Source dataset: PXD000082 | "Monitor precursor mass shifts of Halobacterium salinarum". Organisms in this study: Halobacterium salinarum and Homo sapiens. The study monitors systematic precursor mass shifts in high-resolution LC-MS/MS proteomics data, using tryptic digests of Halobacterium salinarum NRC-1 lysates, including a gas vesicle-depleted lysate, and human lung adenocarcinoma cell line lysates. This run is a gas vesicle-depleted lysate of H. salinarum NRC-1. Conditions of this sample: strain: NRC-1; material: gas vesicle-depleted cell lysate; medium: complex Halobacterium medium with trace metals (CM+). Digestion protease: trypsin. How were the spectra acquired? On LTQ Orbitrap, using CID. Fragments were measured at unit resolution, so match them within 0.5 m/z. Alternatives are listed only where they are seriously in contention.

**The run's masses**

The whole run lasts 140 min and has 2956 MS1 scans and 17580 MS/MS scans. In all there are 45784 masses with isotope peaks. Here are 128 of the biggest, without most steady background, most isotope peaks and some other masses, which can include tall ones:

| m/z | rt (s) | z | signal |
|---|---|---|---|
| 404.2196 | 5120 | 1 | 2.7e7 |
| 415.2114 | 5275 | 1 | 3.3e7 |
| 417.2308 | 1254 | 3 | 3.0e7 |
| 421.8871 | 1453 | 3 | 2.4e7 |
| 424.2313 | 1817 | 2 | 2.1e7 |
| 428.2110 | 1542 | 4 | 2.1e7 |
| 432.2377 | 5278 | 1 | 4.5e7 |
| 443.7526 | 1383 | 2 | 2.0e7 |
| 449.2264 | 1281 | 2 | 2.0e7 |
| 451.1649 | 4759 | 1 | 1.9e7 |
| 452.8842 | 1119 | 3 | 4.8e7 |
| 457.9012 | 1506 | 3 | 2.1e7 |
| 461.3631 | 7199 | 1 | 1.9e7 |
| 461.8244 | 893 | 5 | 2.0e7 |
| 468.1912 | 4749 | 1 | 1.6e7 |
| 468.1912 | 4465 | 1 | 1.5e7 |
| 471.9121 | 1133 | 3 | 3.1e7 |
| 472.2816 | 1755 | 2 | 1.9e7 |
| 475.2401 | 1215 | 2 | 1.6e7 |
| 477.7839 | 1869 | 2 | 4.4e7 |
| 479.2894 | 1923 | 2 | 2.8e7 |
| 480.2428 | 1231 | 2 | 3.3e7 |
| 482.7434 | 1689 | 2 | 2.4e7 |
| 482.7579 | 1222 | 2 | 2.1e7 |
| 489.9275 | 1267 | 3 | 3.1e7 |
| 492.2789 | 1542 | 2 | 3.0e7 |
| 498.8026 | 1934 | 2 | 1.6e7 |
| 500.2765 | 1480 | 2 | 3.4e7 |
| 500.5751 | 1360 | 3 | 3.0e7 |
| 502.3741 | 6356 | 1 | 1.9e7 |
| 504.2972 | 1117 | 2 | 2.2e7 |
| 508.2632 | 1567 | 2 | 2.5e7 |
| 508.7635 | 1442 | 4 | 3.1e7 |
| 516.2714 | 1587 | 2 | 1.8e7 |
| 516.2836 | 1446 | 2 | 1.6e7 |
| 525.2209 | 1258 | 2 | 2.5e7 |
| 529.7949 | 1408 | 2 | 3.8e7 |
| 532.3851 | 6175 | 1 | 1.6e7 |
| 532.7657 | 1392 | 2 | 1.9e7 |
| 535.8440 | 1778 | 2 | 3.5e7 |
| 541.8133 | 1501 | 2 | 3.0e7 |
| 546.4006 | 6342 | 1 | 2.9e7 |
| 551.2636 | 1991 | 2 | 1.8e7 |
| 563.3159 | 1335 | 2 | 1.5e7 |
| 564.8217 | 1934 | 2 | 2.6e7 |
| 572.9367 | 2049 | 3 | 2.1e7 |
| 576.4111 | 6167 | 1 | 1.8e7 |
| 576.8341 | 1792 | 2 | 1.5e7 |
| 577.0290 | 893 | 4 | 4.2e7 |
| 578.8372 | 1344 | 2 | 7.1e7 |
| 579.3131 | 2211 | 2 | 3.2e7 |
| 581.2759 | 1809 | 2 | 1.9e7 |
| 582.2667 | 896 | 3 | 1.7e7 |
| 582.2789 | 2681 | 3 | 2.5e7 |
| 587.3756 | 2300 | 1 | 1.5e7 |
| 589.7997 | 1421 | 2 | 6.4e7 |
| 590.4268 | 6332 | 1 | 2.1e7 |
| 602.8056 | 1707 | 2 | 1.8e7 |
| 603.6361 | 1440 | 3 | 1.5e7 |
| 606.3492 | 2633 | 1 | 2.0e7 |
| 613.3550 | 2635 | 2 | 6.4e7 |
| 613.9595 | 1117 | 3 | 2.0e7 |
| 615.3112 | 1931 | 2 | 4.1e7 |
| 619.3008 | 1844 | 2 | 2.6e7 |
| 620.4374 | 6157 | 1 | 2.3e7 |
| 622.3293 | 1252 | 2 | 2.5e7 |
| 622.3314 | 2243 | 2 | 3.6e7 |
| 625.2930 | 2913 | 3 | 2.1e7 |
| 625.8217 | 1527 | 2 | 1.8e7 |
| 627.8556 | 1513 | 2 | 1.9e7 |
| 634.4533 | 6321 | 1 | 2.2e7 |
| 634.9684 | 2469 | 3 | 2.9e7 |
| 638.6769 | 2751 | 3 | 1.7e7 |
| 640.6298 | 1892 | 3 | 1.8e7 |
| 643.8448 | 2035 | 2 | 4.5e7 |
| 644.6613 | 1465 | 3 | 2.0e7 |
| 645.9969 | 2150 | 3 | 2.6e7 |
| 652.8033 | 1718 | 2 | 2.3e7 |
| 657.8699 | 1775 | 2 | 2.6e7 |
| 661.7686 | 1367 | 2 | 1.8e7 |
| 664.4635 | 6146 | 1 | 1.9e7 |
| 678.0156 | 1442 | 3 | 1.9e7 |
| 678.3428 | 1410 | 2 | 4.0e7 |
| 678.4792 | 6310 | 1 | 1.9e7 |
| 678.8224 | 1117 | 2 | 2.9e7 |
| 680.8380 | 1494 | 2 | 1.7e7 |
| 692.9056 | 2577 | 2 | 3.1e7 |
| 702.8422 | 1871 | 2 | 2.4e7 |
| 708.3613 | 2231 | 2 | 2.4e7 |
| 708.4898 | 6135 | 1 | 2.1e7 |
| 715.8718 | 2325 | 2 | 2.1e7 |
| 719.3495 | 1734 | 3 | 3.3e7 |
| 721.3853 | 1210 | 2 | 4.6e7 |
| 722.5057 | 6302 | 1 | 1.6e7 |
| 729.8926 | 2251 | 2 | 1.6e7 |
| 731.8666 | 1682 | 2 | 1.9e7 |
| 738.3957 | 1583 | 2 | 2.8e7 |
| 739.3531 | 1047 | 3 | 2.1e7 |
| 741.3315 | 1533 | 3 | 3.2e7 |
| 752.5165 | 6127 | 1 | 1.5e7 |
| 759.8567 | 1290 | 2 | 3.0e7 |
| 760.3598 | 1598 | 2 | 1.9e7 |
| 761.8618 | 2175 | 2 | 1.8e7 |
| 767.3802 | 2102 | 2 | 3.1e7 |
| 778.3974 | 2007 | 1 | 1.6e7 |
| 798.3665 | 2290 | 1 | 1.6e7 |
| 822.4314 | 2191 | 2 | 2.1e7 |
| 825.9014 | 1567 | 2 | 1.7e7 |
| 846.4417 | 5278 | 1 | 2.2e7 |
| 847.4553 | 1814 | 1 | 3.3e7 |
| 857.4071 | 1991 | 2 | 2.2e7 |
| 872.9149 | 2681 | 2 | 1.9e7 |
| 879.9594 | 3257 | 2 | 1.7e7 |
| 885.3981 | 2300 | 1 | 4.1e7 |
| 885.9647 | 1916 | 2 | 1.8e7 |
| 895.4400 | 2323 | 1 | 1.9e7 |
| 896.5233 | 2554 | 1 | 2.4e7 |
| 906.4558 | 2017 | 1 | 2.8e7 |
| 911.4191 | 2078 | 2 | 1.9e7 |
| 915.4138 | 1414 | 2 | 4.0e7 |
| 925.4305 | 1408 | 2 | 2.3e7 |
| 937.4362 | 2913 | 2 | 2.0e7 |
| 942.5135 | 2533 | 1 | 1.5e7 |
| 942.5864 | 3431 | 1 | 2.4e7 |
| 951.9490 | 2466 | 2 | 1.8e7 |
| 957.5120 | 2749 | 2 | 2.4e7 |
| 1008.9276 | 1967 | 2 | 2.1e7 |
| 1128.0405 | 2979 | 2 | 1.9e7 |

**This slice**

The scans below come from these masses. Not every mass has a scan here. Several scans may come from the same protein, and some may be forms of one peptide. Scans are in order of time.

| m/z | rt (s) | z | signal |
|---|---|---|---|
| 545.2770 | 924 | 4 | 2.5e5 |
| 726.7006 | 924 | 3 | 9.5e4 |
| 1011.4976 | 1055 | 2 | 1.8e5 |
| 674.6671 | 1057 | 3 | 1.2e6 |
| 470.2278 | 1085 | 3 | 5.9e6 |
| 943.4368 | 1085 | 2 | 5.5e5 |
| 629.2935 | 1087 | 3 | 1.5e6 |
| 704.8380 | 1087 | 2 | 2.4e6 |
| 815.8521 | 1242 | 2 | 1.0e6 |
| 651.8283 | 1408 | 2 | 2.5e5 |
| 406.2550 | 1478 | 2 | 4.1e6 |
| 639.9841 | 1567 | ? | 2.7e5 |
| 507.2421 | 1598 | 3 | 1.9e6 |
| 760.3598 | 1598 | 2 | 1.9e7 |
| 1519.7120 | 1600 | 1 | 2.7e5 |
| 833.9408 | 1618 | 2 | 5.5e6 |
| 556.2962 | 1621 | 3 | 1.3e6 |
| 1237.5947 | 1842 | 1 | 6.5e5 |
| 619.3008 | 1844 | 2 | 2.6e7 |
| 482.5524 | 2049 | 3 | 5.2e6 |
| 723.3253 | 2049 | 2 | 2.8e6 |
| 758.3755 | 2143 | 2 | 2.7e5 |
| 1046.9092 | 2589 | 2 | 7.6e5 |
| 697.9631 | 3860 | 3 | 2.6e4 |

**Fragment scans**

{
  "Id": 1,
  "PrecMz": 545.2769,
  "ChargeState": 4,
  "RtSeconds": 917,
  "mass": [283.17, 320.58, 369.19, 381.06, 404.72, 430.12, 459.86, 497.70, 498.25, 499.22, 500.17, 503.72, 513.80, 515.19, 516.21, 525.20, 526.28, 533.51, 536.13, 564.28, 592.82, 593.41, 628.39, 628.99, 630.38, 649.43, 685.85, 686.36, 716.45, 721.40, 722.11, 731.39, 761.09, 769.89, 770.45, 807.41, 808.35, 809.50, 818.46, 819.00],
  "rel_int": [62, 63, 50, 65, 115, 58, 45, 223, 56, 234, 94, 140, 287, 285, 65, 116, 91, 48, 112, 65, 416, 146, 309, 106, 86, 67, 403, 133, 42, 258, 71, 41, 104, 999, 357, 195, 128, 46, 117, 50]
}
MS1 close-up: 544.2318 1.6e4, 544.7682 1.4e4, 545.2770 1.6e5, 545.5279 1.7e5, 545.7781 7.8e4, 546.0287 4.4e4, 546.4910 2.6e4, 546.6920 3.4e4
ID: RDGTLPPADAGERPDQEVVR
Confidence: very strong
Competing matches: none in contention
Ion assignments:
b7++	369.19
b8++	404.72
b4	430.12
b10++	497.70
y14+++	513.80
b5-H2O	525.20
y9++	564.28
y10++	592.82
y11++	628.39
y5	630.38
y12++	685.85
y13++	721.40
y14-H2O++	761.09
y14++	769.89
y15++	818.46

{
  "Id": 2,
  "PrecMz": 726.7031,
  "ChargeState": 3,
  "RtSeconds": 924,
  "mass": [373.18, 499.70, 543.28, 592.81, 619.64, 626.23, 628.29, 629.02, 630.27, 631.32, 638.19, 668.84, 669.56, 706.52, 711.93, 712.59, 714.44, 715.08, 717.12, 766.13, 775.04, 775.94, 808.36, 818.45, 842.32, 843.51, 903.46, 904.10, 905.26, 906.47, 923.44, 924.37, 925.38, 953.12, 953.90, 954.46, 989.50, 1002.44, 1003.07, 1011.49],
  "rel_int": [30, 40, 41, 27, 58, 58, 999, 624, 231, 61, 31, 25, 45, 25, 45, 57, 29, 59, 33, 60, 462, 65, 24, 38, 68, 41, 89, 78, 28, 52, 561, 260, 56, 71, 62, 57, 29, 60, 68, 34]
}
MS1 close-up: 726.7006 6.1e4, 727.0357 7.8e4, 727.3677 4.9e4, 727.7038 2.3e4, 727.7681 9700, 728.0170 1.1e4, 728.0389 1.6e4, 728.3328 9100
Same neutral mass as scan 1, at another charge and at about the same time. Recurring here: that scan's y5, y10++, y11++ and y15++.
ID: RDGTLPPADAGERPDQEVVR
Confidence: very strong
Competing matches: none in contention
Ion assignments:
b5	543.28
y10++	592.81
y11++	628.29
y5	630.27
y5 iso1	631.32
b15++	775.04
b8	808.36
y15++	818.45
y7	842.32
y7 iso1	843.51
b17++	903.46
b9	923.44
b9 iso1	924.37
b18++	953.12
y19++	1011.49

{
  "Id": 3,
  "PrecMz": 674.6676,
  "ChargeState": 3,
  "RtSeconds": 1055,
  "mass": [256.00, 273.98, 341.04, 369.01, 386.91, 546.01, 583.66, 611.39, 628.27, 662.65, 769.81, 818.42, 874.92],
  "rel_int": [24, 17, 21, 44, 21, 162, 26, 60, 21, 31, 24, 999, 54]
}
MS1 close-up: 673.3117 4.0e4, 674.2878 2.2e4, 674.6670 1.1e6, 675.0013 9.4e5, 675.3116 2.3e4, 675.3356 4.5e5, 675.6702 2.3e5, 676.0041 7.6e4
Relative to scan 1, this peptide measures about 156.10 Da lighter. The peaks in common include scan 1's y11++, y14++ and y15++.
ID: DGTLPPADAGERPDQEVVR
Confidence: strong
Competing matches: none in contention
Ion assignments:
b4-H2O	369.01
b4	386.91
y15+++	546.01
y11++	628.27
y14++	769.81
y15++	818.42

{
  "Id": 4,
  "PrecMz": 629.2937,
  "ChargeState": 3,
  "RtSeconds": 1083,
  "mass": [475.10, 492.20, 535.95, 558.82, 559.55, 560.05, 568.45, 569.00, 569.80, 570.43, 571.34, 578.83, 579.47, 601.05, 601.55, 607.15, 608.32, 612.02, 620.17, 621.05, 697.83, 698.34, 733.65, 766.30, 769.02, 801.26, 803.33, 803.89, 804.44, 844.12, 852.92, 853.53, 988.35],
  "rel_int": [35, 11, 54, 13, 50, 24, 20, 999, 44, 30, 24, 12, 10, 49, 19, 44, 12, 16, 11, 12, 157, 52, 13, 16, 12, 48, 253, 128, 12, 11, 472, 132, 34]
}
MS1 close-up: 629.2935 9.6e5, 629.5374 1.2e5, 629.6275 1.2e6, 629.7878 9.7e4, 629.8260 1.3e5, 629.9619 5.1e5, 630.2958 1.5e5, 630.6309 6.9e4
ID: VRDGEDVAHVSGGDPNVY
Confidence: strong
Competing matches: none in contention
Ion assignments:
b17+++	569.00
y5	607.15
y5 iso1	608.32
b14++	697.83
b16++	803.33
b17++	852.92

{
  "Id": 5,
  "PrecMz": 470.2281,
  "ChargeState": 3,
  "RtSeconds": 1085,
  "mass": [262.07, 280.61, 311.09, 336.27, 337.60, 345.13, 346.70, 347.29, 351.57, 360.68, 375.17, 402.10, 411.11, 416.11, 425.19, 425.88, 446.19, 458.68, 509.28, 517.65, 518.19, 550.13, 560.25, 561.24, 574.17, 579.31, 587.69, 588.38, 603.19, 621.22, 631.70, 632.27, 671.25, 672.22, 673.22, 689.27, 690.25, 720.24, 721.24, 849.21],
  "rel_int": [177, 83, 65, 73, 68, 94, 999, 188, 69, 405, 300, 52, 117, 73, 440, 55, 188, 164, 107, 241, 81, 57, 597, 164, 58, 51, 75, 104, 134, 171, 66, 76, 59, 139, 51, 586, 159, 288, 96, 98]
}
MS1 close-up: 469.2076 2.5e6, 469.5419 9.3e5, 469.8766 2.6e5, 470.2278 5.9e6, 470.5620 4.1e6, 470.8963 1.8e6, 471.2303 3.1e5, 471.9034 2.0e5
ID: AYRDDVENAIDK
Confidence: very strong
Competing matches: none in contention
Ion assignments:
y2	262.07
y5++	280.61
b5++	311.09
y6-H2O++	336.27
y6++	345.13
b6-H2O++	351.57
b6++	360.68
y3	375.17
b7-H2O++	416.11
b7++	425.19
y4	446.19
b9++	517.65
y5	560.25
y5 iso1	561.24
b10++	574.17
y10++	587.69
b5-H2O	603.19
b5	621.22
b11++	631.70
y6-H2O	671.25
y6-NH3	672.22
y6-NH3 iso1	673.22
y6	689.27
y6 iso1	690.25
b6	720.24
b6 iso1	721.24
b7	849.21

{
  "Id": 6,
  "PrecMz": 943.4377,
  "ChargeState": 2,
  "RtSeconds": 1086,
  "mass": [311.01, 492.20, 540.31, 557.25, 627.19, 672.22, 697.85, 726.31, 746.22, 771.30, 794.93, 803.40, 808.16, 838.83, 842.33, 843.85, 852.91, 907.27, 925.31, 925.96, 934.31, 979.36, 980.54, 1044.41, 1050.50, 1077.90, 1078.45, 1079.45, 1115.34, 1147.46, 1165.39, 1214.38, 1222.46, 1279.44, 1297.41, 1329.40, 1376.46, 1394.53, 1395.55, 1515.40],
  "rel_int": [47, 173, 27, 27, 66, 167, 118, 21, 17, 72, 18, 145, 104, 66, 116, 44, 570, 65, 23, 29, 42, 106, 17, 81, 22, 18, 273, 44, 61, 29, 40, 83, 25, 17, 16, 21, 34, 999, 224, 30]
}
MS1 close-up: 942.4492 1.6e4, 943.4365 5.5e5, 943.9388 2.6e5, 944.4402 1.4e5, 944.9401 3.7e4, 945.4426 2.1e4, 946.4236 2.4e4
Same neutral mass as scan 4, in a different charge state and at about the same time. Shared peaks include scan 4's b14++, b16++ and b17++.
ID: VRDGEDVAHVSGGDPNVY
Confidence: very strong
Competing matches: none in contention
Ion assignments:
y4	492.20
b5	557.25
b6	672.22
b14++	697.85
b7	771.30
b16++	803.40
y8	808.16
b8	842.33
b17++	852.91
y9	907.27
precursor-H2O++	934.31
b9	979.36
b9 iso1	980.54
y10	1044.41
a10	1050.50
b10	1078.45
b10 iso1	1079.45
y11	1115.34
b11-H2O	1147.46
b11	1165.39
y12	1214.38
b12	1222.46
b13	1279.44
y13	1329.40
b14-H2O	1376.46
b14	1394.53
b14 iso1	1395.55

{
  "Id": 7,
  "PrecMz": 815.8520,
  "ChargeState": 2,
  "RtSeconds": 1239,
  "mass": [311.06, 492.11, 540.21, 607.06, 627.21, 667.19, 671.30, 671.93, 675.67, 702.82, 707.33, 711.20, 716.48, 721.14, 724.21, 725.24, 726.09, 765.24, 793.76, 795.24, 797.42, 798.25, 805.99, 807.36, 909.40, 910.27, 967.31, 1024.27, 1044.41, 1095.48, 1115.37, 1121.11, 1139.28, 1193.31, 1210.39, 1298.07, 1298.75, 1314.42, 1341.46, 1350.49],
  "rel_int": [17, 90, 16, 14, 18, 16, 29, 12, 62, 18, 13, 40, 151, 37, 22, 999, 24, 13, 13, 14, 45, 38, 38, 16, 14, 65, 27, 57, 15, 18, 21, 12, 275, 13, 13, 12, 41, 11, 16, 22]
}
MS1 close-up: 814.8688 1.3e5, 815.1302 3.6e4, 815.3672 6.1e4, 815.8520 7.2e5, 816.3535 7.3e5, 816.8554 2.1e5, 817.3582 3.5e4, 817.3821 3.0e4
Relative to scan 6, the neutral mass is about 255.17 Da lighter. Shared peaks include that scan's y4 and y11. Moved by the same mass: scan 6's b9 to 724.21 (b7 here), b11 to 910.27 (b9 here), b12 to 967.31 (b10 here), b13 to 1024.27 (b11 here), b14 to 1139.28 (b12 here).
ID: DGEDVAHVSGGDPNVY
Confidence: very strong
Competing matches: none in contention
Ion assignments:
y4	492.11
b14++	675.67
b15-H2O++	716.48
y7	721.14
b7	724.21
b15++	725.24
b9	910.27
b10	967.31
b11	1024.27
y11	1115.37
b12	1139.28
b14	1350.49

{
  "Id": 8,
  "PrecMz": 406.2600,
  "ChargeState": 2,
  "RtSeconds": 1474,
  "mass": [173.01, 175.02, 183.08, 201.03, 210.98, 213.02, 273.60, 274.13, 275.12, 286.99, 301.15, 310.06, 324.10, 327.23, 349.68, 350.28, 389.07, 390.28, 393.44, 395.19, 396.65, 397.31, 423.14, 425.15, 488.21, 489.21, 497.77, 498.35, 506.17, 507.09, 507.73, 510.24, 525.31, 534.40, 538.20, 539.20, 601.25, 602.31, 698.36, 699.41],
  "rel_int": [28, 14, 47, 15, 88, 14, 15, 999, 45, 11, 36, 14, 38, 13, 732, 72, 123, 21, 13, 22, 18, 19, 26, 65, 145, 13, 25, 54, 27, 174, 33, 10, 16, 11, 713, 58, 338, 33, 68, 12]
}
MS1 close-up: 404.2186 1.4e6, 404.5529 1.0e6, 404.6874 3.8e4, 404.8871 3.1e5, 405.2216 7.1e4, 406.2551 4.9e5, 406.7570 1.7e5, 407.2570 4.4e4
ID: LPLVDVR
Confidence: strong
Competing matches: none in contention
Ion assignments:
y1	175.02
a2	183.08
b2	210.98
y2	274.13
y5++	301.15
b3	324.10
y6++	349.68
y3	389.07
a4	395.19
b4	423.14
y4	488.21
y4 iso1	489.21
b5	538.20
b5 iso1	539.20
y5	601.25
y5 iso1	602.31
y6	698.36
y6 iso1	699.41

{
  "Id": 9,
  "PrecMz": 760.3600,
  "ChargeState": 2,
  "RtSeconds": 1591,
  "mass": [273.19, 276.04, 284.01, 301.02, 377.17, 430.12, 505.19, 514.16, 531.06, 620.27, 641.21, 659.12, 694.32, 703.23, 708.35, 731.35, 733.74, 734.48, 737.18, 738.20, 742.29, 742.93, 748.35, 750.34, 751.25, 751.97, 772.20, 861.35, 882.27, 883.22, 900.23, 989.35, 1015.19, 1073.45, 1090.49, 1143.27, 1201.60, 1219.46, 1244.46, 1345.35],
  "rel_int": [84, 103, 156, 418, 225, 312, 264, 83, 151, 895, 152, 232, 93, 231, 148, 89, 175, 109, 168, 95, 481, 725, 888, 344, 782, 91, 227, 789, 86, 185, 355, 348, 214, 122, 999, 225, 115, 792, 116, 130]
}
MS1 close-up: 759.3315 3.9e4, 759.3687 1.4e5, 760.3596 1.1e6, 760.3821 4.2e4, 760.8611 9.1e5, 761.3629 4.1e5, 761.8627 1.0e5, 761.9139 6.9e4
ID: NWETQLQDQTTR
Confidence: very strong
Competing matches: none in contention
Ion assignments:
a2	273.19
y2	276.04
b2-NH3	284.01
b2	301.02
y3	377.17
b3	430.12
y4	505.19
b4-NH3	514.16
b4	531.06
y5	620.27
b5-H2O	641.21
b5	659.12
y11-H2O++	694.32
y11++	703.23
y6-NH3	731.35
y6	748.35
precursor-H2O++	751.25
b6	772.20
y7	861.35
b7-H2O	882.27
b7-NH3	883.22
b7	900.23
y8	989.35
b8	1015.19
y9-NH3	1073.45
y9	1090.49
b9	1143.27
y10-H2O	1201.60
y10	1219.46
b10	1244.46
b11	1345.35

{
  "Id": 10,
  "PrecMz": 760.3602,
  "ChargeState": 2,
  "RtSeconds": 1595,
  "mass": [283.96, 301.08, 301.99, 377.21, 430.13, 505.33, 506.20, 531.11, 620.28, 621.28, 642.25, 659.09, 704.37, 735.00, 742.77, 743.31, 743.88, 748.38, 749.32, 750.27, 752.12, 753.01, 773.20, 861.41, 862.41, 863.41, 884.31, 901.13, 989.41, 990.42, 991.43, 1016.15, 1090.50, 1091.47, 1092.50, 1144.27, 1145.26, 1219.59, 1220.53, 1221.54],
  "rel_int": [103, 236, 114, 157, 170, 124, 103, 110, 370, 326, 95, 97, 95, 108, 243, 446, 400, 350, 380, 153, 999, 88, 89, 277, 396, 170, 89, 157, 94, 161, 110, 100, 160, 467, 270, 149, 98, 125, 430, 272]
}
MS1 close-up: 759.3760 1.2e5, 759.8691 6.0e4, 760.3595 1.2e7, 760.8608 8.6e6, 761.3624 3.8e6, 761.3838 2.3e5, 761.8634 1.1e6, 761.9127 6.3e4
The same precursor as scan 9 and at about the same time. The peaks in common include scan 9's y3, y4, y5, y6, y7, y8, y9 and y10.
ID: NWETQLQDQTTR
Confidence: very strong
Competing matches: none in contention
Ion assignments:
b2-NH3	283.96
b2	301.08
y3	377.21
b3	430.13
y4	505.33
b4	531.11
y5	620.28
b5-NH3	642.25
y6	748.38
y7	861.41
y8	989.41
y9	1090.50
y10	1219.59

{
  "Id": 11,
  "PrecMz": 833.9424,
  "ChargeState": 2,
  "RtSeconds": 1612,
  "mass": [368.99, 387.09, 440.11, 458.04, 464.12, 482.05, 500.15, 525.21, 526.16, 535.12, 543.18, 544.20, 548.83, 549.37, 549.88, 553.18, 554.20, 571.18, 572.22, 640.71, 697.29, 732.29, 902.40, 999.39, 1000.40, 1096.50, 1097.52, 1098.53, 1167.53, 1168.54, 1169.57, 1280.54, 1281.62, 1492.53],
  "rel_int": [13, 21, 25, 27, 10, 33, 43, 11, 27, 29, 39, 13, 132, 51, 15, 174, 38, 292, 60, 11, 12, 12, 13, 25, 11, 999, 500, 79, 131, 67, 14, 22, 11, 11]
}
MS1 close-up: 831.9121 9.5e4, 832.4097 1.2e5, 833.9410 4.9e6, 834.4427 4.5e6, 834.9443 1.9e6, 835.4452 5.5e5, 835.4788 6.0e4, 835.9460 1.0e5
ID: SGEILAPPGLQETAQR
Confidence: very strong
Competing matches: none in contention
Ion assignments:
b4	387.09
y4-NH3	458.04
b5-H2O	482.05
b5	500.15
a6	543.18
y10++	548.83
b6-H2O	553.18
b6	571.18
b6 iso1	572.22
y6	732.29
y9	999.39
y9 iso1	1000.40
y10	1096.50
y10 iso1	1097.52
y11	1167.53
y11 iso1	1168.54
y12	1280.54
y12 iso1	1281.62

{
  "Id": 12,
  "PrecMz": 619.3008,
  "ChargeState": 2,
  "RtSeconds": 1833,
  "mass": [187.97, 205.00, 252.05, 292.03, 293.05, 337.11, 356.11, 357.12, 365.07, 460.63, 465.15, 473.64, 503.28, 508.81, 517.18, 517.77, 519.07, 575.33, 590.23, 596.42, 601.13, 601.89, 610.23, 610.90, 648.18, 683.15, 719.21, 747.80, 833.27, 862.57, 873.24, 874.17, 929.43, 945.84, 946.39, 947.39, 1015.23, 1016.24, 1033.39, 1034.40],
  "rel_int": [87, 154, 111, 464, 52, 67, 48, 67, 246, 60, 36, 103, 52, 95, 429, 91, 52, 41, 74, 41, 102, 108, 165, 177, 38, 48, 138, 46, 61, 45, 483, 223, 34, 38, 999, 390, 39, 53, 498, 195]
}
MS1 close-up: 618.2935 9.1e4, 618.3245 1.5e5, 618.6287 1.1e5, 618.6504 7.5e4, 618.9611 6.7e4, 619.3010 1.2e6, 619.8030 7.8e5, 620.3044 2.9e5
ID: GGHIPGAENISW
Confidence: very strong
Competing matches: none in contention
Ion assignments:
y1-NH3	187.97
y1	205.00
b3	252.05
y2	292.03
a4	337.11
b4	365.07
b10++	473.64
b11++	517.18
b7	590.23
precursor-H2O++	610.23
y5	648.18
y6 or b8	719.21
b9	833.27
y8	873.24
y8 iso1	874.17
b10-NH3	929.43
b10	946.39
b10 iso1	947.39
b11-NH3	1016.24
b11	1033.39
b11 iso1	1034.40

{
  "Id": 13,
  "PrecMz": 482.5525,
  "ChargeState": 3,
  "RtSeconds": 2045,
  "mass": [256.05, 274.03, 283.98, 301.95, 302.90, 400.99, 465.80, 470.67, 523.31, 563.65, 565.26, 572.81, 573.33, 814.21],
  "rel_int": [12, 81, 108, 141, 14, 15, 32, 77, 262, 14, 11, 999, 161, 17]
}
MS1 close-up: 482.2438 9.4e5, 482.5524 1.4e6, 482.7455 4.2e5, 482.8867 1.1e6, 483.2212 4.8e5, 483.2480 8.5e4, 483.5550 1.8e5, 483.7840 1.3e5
ID: DWVDDHLDQFR
Confidence: strong
Competing matches: none in contention
Ion assignments:
a2	274.03
b2-H2O	283.98
b2	301.95
y7++	465.80
y8++	523.31
y9++	572.81

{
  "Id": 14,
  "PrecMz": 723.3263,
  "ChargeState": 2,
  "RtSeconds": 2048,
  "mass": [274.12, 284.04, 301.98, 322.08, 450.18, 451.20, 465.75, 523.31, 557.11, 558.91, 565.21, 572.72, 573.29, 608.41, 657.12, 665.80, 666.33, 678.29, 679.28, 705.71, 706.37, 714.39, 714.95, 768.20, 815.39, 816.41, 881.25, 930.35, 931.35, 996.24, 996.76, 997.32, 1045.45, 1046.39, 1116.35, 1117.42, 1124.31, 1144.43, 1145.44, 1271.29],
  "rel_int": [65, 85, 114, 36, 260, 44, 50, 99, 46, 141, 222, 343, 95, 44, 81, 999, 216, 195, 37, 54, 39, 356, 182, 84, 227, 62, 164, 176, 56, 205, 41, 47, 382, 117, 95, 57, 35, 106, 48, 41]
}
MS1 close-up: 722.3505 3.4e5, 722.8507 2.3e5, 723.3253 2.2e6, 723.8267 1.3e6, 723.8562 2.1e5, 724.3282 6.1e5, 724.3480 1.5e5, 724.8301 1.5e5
The same neutral mass as scan 13, at another charge and at about the same time. The peaks in common include that scan's b2, y7++, y8++ and y9++.
ID: DWVDDHLDQFR
Confidence: very strong
Competing matches: none in contention
Ion assignments:
a2	274.12
b2-H2O	284.04
b2	301.98
y2	322.08
y3	450.18
y3 iso1	451.20
y7++	465.75
y8++	523.31
y4	565.21
y9++	572.72
y10++	665.80
y5	678.29
y5 iso1	679.28
precursor-H2O++	714.39
b6	768.20
y6	815.39
y6 iso1	816.41
b7	881.25
y7	930.35
y7 iso1	931.35
b8	996.24
y8	1045.45
y8 iso1	1046.39
b9	1124.31
y9	1144.43
y9 iso1	1145.44

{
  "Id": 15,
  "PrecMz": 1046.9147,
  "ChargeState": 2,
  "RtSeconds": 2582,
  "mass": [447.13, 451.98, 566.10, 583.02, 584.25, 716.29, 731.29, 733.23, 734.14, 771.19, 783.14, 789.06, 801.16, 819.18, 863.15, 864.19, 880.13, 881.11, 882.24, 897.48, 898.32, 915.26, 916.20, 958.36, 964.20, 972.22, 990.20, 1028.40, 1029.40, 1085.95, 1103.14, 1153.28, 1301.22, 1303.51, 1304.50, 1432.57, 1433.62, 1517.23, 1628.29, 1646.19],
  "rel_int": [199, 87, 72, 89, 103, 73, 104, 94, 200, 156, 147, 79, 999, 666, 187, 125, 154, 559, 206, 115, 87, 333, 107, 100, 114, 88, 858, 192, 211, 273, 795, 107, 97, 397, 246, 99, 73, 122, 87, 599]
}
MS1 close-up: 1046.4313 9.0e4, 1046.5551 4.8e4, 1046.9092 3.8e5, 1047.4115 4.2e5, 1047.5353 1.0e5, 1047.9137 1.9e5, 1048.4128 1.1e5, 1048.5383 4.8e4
ID: DYWMDNDYPTSEEPPSF
Confidence: moderate
Competing matches: none in contention
Ion assignments:
y4	447.13
y9-H2O	972.22
y9	990.20
b8	1103.14
y10	1153.28
b10	1301.22
b12	1517.23
y14 or b13-H2O	1628.29
b13	1646.19

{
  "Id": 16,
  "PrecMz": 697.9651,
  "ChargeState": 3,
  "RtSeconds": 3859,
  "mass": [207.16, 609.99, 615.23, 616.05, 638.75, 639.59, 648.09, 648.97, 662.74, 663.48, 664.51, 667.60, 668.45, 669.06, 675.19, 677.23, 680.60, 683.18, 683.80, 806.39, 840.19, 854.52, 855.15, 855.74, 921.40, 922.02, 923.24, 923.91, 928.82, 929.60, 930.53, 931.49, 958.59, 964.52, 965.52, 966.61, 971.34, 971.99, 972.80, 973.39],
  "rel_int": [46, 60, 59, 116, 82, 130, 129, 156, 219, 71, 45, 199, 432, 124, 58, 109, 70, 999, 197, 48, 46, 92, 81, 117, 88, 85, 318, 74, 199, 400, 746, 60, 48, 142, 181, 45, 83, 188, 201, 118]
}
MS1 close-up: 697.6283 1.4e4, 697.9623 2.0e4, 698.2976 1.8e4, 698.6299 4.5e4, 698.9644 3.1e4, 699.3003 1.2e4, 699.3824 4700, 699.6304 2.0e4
ID: not identified

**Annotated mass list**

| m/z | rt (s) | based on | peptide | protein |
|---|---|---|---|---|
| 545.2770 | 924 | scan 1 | RDGTLPPADAGERPDQEVVR | cobH |
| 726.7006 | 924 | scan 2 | RDGTLPPADAGERPDQEVVR | cobH |
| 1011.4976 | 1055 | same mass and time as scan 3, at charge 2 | DGTLPPADAGERPDQEVVR | cobH |
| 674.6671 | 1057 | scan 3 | DGTLPPADAGERPDQEVVR | cobH |
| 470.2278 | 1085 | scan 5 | AYRDDVENAIDK | tssA |
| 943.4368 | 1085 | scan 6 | VRDGEDVAHVSGGDPNVY | cobH |
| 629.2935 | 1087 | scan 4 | VRDGEDVAHVSGGDPNVY | cobH |
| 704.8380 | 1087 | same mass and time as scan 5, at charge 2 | AYRDDVENAIDK | tssA |
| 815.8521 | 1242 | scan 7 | DGEDVAHVSGGDPNVY | cobH |
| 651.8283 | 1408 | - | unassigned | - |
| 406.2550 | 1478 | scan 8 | LPLVDVR | tssA |
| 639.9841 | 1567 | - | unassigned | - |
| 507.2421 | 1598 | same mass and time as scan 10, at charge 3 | NWETQLQDQTTR | tssA |
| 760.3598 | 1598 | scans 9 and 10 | NWETQLQDQTTR | tssA |
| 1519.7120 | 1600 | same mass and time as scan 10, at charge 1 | NWETQLQDQTTR | tssA |
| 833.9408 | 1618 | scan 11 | SGEILAPPGLQETAQR | tssA |
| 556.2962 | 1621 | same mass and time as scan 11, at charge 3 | SGEILAPPGLQETAQR | tssA |
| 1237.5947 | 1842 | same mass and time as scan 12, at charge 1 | GGHIPGAENISW | tssA |
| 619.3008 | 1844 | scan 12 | GGHIPGAENISW | tssA |
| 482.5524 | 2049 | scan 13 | DWVDDHLDQFR | tssA |
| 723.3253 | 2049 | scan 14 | DWVDDHLDQFR | tssA |
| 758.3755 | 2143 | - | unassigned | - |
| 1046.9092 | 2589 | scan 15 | DYWMDNDYPTSEEPPSF (uncertain) | tssA, if the peptide is right |
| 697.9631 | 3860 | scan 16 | unassigned | - |

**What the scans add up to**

- Scans 1, 2, 3, 4, 6 and 7: 4 peptides of Cobalamin biosynthesis (cobH, Q9HPN0). These scans cover residues 52-71 and 88-105 of its 276 residues.
- Scans 5, 8, 9, 10, 11, 12, 13 and 14: 6 peptides of Probable thiosulfate sulfurtransferase (tssA, Q9HMT7). These scans cover residues 22-32, 62-73, 162-173, 175-181 and 187-214 of its 293 residues. Scan 15 may belong here too.